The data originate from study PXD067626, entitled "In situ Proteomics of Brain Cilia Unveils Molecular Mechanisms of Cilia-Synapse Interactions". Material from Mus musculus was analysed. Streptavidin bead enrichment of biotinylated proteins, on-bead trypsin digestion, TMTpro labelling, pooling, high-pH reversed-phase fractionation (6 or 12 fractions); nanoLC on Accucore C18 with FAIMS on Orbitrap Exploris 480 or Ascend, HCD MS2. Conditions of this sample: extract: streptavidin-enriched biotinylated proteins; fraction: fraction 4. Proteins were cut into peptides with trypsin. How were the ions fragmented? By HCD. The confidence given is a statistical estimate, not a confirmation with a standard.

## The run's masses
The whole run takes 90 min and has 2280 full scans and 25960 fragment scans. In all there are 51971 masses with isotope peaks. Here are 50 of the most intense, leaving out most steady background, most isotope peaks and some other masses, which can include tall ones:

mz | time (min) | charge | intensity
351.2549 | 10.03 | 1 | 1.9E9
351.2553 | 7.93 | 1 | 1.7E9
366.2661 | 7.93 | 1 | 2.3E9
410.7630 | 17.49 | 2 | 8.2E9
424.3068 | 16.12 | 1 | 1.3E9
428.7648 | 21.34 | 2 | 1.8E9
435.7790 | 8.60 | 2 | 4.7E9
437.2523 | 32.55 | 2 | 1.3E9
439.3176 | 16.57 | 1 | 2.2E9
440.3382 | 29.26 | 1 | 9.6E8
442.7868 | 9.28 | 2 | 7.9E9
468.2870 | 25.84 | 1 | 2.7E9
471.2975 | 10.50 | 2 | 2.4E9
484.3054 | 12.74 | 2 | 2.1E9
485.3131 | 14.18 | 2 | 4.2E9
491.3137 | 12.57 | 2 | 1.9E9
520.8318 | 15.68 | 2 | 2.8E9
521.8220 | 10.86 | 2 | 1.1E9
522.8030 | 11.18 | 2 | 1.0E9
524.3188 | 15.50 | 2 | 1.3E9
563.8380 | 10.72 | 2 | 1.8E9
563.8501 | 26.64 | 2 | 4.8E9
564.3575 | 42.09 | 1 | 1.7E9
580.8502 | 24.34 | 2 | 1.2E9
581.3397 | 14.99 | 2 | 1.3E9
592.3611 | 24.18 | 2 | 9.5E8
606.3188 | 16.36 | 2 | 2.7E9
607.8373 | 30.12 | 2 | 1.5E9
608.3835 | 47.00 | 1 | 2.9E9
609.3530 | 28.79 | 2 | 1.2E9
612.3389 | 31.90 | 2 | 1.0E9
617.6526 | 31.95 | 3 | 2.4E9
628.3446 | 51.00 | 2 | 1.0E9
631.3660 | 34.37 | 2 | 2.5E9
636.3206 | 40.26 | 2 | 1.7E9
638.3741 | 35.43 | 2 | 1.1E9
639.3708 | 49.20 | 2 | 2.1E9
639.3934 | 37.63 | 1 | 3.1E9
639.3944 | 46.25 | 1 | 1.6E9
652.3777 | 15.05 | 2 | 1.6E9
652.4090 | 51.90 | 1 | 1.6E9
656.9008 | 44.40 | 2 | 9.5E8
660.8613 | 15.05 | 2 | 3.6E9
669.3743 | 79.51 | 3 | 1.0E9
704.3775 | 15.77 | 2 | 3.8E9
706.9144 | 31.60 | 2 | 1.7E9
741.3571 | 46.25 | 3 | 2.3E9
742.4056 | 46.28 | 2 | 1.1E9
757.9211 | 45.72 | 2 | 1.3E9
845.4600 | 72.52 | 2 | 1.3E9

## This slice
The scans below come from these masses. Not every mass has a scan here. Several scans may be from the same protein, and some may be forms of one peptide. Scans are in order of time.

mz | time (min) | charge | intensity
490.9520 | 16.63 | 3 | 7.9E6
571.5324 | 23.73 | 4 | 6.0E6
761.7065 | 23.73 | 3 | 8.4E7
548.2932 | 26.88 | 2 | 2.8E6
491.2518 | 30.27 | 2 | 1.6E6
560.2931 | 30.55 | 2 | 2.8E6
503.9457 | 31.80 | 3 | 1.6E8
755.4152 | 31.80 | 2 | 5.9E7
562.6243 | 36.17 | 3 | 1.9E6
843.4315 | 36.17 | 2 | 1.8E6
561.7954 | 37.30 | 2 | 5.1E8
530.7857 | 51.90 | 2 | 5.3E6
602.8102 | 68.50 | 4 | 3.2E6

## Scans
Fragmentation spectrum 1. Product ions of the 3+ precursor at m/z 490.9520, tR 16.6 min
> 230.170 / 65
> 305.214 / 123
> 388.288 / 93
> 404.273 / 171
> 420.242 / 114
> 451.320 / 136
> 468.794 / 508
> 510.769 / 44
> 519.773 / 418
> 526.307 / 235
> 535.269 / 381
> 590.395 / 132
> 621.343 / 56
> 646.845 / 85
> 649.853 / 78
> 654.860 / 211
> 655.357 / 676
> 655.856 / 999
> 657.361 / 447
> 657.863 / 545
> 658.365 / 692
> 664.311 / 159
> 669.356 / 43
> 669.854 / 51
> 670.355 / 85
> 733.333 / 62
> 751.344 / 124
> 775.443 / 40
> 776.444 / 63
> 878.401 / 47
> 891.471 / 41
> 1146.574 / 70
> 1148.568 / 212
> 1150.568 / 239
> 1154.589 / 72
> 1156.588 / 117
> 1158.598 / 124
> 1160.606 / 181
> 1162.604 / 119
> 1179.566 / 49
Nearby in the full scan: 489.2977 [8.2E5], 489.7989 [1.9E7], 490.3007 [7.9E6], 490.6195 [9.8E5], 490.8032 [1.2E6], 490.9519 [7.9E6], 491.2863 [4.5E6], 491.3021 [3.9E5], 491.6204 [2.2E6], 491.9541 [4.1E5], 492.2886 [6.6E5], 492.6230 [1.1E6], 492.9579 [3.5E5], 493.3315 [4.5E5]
Likeliest peptide: [TMTpro]-DDESLRK[TMTpro]
Conf.: almost certain, 99%
Peak identities:
| m/z | ion |
|---|---|
| 305.214 | tag ion |
| 404.273 | y4++ |
| 420.242 | b1 |
| 451.320 | y1 |
| 468.794 | y5++ |
| 510.769 | b6++ |
| 526.307 | y6++ |
| 535.269 | b2 |
| 590.395 | y2-NH3 |
| 664.311 | b3 |
| 733.333 | b4-H2O |
| 751.344 | b4 |

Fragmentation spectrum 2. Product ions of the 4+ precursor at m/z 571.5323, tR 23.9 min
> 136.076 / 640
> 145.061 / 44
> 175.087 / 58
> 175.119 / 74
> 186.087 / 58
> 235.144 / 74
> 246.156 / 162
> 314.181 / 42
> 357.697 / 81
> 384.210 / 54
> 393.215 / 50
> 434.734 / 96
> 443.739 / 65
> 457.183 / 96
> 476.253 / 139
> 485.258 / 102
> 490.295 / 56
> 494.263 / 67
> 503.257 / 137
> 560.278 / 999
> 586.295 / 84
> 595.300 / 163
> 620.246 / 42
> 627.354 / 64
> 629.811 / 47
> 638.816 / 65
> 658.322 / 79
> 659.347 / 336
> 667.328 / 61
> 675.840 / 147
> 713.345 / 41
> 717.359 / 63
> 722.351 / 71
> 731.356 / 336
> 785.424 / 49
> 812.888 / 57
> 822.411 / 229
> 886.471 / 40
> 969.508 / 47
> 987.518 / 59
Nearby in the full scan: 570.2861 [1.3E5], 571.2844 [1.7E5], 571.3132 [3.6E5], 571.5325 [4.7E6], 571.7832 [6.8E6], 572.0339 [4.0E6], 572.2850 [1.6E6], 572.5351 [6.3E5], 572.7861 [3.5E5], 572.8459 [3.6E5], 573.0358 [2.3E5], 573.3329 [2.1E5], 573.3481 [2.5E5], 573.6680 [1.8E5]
Likeliest peptide: [TMTpro]-NAHSATTW[Oxidation]SGQYVGGAEAR
Conf.: highly likely, 90%
Peak identities:
| m/z | ion |
|---|---|
| 136.076 | imm(Y) |
| 145.061 | internal SG |
| 175.119 | y1 |
| 186.087 | internal GQ |
| 246.156 | y2 |
| 314.181 | b3++ |
| 357.697 | b4++ |
| 384.210 | b5-H2O++ |
| 393.215 | b5++ |
| 434.734 | b6-H2O++ |
| 443.739 | b6++ |
| 485.258 | b7-H2O++ |
| 490.295 | b2 |
| 494.263 | b7++ |
| 503.257 | y5 |
| 560.278 | y6 |
| 586.295 | b8-H2O++ |
| 595.300 | b8++ |
| 627.354 | b3 |
| 629.811 | b9-H2O++ |
| 638.816 | b9++ |
| 658.322 | b10-H2O++ |
| 659.347 | y7 |
| 667.328 | b10++ |
| 722.351 | b11-H2O++ |
| 731.356 | b11++ |
| 785.424 | b5 |
| 812.888 | b12++ |
| 822.411 | y8 |
| 886.471 | b6 |
| 969.508 | b7-H2O |
| 987.518 | b7 |

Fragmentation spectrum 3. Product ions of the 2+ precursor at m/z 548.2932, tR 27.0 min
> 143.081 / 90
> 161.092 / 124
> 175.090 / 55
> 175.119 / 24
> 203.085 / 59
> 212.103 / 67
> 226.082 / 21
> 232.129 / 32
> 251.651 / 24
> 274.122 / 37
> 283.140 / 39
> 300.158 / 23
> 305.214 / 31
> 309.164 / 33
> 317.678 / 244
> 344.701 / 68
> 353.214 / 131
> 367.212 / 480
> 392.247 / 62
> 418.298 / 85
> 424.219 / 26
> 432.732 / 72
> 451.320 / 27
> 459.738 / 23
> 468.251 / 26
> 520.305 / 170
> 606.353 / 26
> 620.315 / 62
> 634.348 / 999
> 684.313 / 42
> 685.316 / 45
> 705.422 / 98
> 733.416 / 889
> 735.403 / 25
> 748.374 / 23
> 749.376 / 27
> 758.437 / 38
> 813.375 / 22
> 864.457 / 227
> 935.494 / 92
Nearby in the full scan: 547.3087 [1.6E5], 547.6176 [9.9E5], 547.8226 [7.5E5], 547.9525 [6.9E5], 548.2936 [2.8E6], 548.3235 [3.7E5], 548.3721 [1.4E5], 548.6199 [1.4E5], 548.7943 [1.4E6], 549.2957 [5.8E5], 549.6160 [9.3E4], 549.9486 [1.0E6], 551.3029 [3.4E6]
Likeliest peptide: [TMTpro]-SQNVMAAA
Conf.: almost certain, 99%
Peak identities:
| m/z | ion |
|---|---|
| 143.081 | y2-H2O |
| 161.092 | y2 |
| 175.090 | internal MA-CO |
| 203.085 | internal MA |
| 232.129 | y3 |
| 274.122 | internal MAA |
| 305.214 | tag ion |
| 392.247 | b1 |
| 520.305 | b2 |
| 606.353 | a3 |
| 634.348 | b3 |
| 705.422 | a4 |
| 733.416 | b4 |
| 864.457 | b5 |
| 935.494 | b6 |

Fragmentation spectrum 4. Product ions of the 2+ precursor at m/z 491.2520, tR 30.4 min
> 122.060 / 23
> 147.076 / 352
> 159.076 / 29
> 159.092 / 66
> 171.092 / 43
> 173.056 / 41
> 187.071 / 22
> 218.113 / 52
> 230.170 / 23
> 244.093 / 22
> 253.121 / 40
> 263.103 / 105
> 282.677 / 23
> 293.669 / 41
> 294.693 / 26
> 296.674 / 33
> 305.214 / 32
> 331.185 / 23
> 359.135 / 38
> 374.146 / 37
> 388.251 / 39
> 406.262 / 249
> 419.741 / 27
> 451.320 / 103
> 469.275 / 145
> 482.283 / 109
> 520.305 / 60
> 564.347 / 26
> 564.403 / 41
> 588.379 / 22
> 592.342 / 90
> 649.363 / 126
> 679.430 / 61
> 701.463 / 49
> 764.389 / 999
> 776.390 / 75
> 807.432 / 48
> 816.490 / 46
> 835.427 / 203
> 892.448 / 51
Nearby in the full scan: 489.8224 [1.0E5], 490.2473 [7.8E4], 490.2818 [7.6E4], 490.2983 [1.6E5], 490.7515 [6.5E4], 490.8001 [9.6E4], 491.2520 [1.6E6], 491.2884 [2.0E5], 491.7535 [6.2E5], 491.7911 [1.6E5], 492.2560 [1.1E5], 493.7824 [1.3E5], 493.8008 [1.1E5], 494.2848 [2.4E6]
Likeliest peptide: [TMTpro]-TWGDAGA
Conf.: almost certain, 99%
Peak identities:
| m/z | ion |
|---|---|
| 147.076 | y2 |
| 159.076 | internal DA-CO |
| 159.092 | imm(W) |
| 173.056 | internal GD |
| 187.071 | internal DA |
| 218.113 | y3 |
| 244.093 | internal GDA |
| 305.214 | tag ion |
| 359.135 | internal WGD |
| 406.262 | b1 |
| 564.347 | a2 |
| 592.342 | b2 |
| 649.363 | b3 |
| 764.389 | b4 |
| 807.432 | a5 |
| 835.427 | b5 |
| 892.448 | b6 |

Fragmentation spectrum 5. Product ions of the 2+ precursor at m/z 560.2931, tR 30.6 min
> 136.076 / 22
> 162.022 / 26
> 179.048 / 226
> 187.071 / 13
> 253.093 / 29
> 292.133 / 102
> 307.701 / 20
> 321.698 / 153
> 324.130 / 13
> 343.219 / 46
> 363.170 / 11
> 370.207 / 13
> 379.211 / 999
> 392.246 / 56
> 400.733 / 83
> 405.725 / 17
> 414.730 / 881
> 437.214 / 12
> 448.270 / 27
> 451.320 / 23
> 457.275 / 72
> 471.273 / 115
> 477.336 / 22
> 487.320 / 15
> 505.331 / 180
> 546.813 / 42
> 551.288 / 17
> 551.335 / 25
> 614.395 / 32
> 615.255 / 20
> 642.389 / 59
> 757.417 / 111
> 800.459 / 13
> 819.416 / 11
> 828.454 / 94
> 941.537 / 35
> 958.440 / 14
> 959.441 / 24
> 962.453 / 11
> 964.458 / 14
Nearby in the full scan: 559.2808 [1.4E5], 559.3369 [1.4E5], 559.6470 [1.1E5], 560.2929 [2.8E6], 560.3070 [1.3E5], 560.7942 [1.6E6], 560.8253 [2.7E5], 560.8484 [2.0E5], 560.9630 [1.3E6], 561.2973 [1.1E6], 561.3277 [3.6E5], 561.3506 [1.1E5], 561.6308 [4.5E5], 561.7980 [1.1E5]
Likeliest peptide: [TMTpro]-SLHDALC[Carbamidomethyl]
Conf.: more likely than not, 75%
Lower-ranked matches: [TMTpro]-SIHDALC[Carbamidomethyl] (less likely, 25%)
Leucine and isoleucine cannot be told apart here.
Peak identities (best match):
| m/z | ion |
|---|---|
| 179.048 | y1 |
| 187.071 | internal DA |
| 253.093 | internal HD |
| 292.133 | y2 |
| 324.130 | internal HDA |
| 363.170 | y3 |
| 370.207 | b4-H2O++ |
| 379.211 | b4++ |
| 392.246 | b1 |
| 405.725 | b5-H2O++ |
| 414.730 | b5++ |
| 437.214 | internal LHDA |
| 471.273 | b6++ |
| 477.336 | a2 |
| 487.320 | b2-H2O |
| 505.331 | b2 |
| 551.288 | prec-H2O++ |
| 614.395 | a3 |
| 615.255 | y5 |
| 642.389 | b3 |
| 757.417 | b4 |
| 800.459 | a5 |
| 828.454 | b5 |
| 941.537 | b6 |

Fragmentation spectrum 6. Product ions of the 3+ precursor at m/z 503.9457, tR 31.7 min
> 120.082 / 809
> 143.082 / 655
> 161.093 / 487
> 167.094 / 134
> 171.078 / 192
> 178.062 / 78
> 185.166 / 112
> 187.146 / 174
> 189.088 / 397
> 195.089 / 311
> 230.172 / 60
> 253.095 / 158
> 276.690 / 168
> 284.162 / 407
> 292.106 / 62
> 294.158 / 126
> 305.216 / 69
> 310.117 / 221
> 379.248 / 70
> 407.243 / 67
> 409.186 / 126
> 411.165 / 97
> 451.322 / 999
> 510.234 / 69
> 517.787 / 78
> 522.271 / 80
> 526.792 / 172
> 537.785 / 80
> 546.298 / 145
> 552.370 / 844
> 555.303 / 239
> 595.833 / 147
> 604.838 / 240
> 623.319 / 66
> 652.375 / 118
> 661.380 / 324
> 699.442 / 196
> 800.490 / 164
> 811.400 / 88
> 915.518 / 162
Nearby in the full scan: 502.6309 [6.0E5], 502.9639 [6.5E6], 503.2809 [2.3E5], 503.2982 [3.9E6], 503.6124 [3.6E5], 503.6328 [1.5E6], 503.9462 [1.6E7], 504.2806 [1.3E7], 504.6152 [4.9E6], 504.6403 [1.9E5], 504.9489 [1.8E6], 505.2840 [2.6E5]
Likeliest peptide: STLVGHDTFTK[TMTpro]
Conf.: almost certain, 99%
Peak identities:
| m/z | ion |
|---|---|
| 120.082 | imm(F) |
| 161.093 | a2 |
| 167.094 | internal GH-CO |
| 171.078 | b2-H2O |
| 189.088 | b2 |
| 195.089 | internal GH |
| 253.095 | internal HD |
| 276.690 | y2++ |
| 284.162 | b3-H2O |
| 294.158 | internal VGH |
| 305.216 | tag ion |
| 310.117 | internal GHD |
| 407.243 | internal LVGH |
| 409.186 | internal VGHD |
| 411.165 | internal GHDT |
| 451.322 | y1 |
| 517.787 | y6-H2O++ |
| 526.792 | y6++ |
| 546.298 | y7-H2O++ |
| 552.370 | y2 |
| 555.303 | y7++ |
| 595.833 | y8-H2O++ |
| 604.838 | y8++ |
| 652.375 | y9-H2O++ |
| 661.380 | y9++ |
| 699.442 | y3 |
| 800.490 | y4 |
| 811.400 | b8 |
| 915.518 | y5 |

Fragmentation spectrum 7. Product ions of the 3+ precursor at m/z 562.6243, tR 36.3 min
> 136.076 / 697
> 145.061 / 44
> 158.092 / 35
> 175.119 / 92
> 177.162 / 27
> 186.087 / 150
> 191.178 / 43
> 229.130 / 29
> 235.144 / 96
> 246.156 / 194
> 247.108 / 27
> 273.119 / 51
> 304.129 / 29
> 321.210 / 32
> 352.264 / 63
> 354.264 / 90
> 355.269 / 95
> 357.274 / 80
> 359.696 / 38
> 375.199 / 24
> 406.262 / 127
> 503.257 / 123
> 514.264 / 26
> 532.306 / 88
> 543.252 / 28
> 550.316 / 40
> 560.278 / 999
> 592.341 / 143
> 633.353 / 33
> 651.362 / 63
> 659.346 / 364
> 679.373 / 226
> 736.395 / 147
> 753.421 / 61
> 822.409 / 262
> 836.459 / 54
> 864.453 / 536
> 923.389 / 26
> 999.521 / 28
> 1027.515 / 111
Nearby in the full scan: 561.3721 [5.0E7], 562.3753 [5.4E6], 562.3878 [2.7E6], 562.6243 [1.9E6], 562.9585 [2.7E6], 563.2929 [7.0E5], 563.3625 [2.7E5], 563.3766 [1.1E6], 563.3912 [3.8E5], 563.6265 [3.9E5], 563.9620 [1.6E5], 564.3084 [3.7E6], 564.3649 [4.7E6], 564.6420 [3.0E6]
Compared with scan 2, this peptide measures about 597.25 Da lighter. The peaks in common include that scan's y1, y2, y5, y6, y7 and y8.
Likeliest peptide: [TMTpro]-TWSGQYVGGAEAR
Conf.: almost certain, 99%
Peak identities:
| m/z | ion |
|---|---|
| 136.076 | imm(Y) |
| 145.061 | internal SG |
| 158.092 | y1-NH3 |
| 175.119 | y1 |
| 186.087 | internal GQ |
| 229.130 | y2-NH3 |
| 246.156 | y2 |
| 273.119 | internal SGQ |
| 375.199 | y3 |
| 406.262 | b1 |
| 503.257 | y5 |
| 543.252 | y6-NH3 |
| 560.278 | y6 |
| 592.341 | b2 |
| 659.346 | y7 |
| 679.373 | b3 |
| 736.395 | b4 |
| 822.409 | y8 |
| 836.459 | a5 |
| 864.453 | b5 |
| 999.521 | a6 |
| 1027.515 | b6 |

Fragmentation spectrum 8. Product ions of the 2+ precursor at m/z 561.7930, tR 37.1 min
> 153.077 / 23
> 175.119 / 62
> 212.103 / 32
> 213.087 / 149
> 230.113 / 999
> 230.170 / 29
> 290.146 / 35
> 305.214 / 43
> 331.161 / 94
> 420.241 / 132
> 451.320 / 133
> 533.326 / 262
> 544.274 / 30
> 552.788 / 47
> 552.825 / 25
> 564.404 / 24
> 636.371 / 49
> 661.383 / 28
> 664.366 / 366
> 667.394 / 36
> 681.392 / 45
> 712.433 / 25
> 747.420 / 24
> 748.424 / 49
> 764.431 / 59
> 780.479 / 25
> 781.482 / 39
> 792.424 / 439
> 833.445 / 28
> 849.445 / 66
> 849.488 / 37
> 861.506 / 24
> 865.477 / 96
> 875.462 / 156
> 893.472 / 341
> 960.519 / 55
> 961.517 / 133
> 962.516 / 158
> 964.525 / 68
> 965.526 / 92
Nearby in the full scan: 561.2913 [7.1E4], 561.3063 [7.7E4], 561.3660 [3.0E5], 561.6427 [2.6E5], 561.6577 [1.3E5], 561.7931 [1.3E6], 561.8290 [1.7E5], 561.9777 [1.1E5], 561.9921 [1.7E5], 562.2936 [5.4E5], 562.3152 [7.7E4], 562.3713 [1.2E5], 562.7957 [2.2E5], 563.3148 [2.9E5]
Likeliest peptide: [TMTpro]-DLMQTPN
Conf.: highly likely, 95%
Peak identities:
| m/z | ion |
|---|---|
| 212.103 | y2-H2O |
| 213.087 | y2-NH3 |
| 230.113 | y2 |
| 305.214 | tag ion |
| 331.161 | y3 |
| 420.241 | b1 |
| 533.326 | b2 |
| 552.788 | prec-H2O++ |
| 636.371 | a3 |
| 664.366 | b3 |
| 764.431 | a4 |
| 792.424 | b4 |
| 865.477 | a5 |
| 875.462 | b5-H2O |
| 893.472 | b5 |

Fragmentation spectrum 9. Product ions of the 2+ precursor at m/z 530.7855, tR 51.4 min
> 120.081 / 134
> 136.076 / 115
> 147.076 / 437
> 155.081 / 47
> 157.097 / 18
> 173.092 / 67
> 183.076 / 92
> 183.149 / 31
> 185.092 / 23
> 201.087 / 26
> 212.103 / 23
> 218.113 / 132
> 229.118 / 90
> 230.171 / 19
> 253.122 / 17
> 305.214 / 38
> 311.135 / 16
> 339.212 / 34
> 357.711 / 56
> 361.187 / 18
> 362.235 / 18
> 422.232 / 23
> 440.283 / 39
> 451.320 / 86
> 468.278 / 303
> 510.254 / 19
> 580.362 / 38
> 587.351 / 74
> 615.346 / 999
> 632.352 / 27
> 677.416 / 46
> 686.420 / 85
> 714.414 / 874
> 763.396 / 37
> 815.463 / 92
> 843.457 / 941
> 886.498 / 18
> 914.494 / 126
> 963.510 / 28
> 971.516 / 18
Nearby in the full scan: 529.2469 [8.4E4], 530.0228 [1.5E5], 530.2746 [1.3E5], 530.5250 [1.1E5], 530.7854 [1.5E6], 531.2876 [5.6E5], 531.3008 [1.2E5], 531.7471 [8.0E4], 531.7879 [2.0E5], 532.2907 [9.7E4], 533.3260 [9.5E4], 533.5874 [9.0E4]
Likeliest peptide: [TMTpro]-YFVEAGA
Conf.: almost certain, 99%
Peak identities:
| m/z | ion |
|---|---|
| 120.081 | imm(F) |
| 136.076 | imm(Y) |
| 147.076 | y2 |
| 173.092 | internal EA-CO |
| 183.076 | internal EA-H2O |
| 201.087 | internal EA |
| 218.113 | y3 |
| 229.118 | internal VE |
| 305.214 | tag ion |
| 440.283 | a1 |
| 468.278 | b1 |
| 587.351 | a2 |
| 615.346 | b2 |
| 686.420 | a3 |
| 714.414 | b3 |
| 815.463 | a4 |
| 843.457 | b4 |
| 886.498 | a5 |
| 914.494 | b5 |
| 971.516 | b6 |

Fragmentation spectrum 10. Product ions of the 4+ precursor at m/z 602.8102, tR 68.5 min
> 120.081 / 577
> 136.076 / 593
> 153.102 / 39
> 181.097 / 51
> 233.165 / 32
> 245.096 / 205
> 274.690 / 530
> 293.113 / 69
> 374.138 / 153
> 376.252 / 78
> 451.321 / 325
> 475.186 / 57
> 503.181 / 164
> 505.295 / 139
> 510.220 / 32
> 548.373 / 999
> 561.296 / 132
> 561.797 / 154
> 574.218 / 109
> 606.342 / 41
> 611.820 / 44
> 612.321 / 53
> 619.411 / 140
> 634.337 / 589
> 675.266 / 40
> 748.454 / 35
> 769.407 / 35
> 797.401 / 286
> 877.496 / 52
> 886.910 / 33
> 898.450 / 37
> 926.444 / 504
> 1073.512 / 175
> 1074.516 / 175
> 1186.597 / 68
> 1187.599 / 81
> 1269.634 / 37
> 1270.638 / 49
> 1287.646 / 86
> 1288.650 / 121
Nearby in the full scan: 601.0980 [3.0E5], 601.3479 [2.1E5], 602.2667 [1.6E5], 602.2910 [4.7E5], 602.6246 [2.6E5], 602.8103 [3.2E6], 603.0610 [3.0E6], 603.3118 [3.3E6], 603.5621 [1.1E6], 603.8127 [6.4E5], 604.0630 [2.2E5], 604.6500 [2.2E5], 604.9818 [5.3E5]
Likeliest peptide: [TMTpro]-AEEYEFLTPM[Oxidation]EEAPK[TMTpro]
Conf.: almost certain, 99%
Peak identities:
| m/z | ion |
|---|---|
| 120.081 | imm(F) |
| 136.076 | imm(Y) |
| 245.096 | internal PM[Oxidation] |
| 274.690 | y2++ |
| 293.113 | internal EY |
| 374.138 | internal PM[Oxidation]E |
| 376.252 | b1 |
| 451.321 | y1 |
| 475.186 | internal TPM[Oxidation]E |
| 503.181 | internal PM[Oxidation]EE |
| 505.295 | b2 |
| 548.373 | y2 |
| 561.296 | y7++ |
| 561.797 | y7++ M+1 |
| 574.218 | internal PM[Oxidation]EEA |
| 606.342 | a3 |
| 611.820 | y8++ |
| 612.321 | y8++ M+1 |
| 619.411 | y3 |
| 634.337 | b3 |
| 748.454 | y4 |
| 769.407 | a4 |
| 797.401 | b4 |
| 877.496 | y5 |
| 898.450 | a5 |
| 926.444 | b5 |
| 1073.512 | b6 |
| 1074.516 | b6 M+1 |
| 1186.597 | b7 |
| 1187.599 | b7 M+1 |
| 1269.634 | b8-H2O |
| 1270.638 | b8-H2O M+1 |
| 1287.646 | b8 |
| 1288.650 | b8 M+1 |

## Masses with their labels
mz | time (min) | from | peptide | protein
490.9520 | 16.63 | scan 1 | [TMTpro]-DDESLRK[TMTpro] | Arhgdia
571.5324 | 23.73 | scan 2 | [TMTpro]-NAHSATTW[Oxidation]SGQYVGGAEAR | Streptavidin (P22629) of Streptomyces avidinii, a contaminant
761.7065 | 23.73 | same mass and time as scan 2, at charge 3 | [TMTpro]-NAHSATTW[Oxidation]SGQYVGGAEAR | Streptavidin (P22629) of Streptomyces avidinii, a contaminant
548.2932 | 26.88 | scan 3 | [TMTpro]-SQNVMAAA | Tcp1
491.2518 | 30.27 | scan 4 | [TMTpro]-TWGDAGA | Prkar2b
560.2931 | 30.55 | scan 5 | [TMTpro]-SLHDALC[Carbamidomethyl] (I or L uncertain) | Tcp1 (or a close relative)
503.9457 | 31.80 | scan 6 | STLVGHDTFTK[TMTpro] | Streptavidin (P22629) of Streptomyces avidinii, a contaminant
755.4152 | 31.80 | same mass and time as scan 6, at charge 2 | STLVGHDTFTK[TMTpro] | Streptavidin (P22629) of Streptomyces avidinii, a contaminant
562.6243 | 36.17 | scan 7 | [TMTpro]-TWSGQYVGGAEAR | Streptavidin (P22629) of Streptomyces avidinii, a contaminant
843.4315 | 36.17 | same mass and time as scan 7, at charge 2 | [TMTpro]-TWSGQYVGGAEAR | Streptavidin (P22629) of Streptomyces avidinii, a contaminant
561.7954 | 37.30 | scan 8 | [TMTpro]-DLMQTPN | Gpd1
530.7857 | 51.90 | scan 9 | [TMTpro]-YFVEAGA | Tcp1
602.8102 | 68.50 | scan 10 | [TMTpro]-AEEYEFLTPM[Oxidation]EEAPK[TMTpro] | Arhgdia

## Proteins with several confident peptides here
- Scans 1 and 10: 2 peptides of Rho GDP-dissociation inhibitor 1 (Arhgdia, Q99PT1). These scans cover residues 44-50 and 153-167 of its 204 residues.
- Scans 2, 6 and 7: 3 peptides of Streptavidin (P22629, Streptomyces avidinii), a common contaminant. These scans cover residues 109-127 and 146-156 of its 183 residues.
- Scans 3, 5 and 9: 3 peptides of T-complex protein 1 subunit alpha (Tcp1, P11983). These scans cover residues 19-26, 299-305 and 391-397 of its 556 residues. 1 of the peptides could also come from a close relative.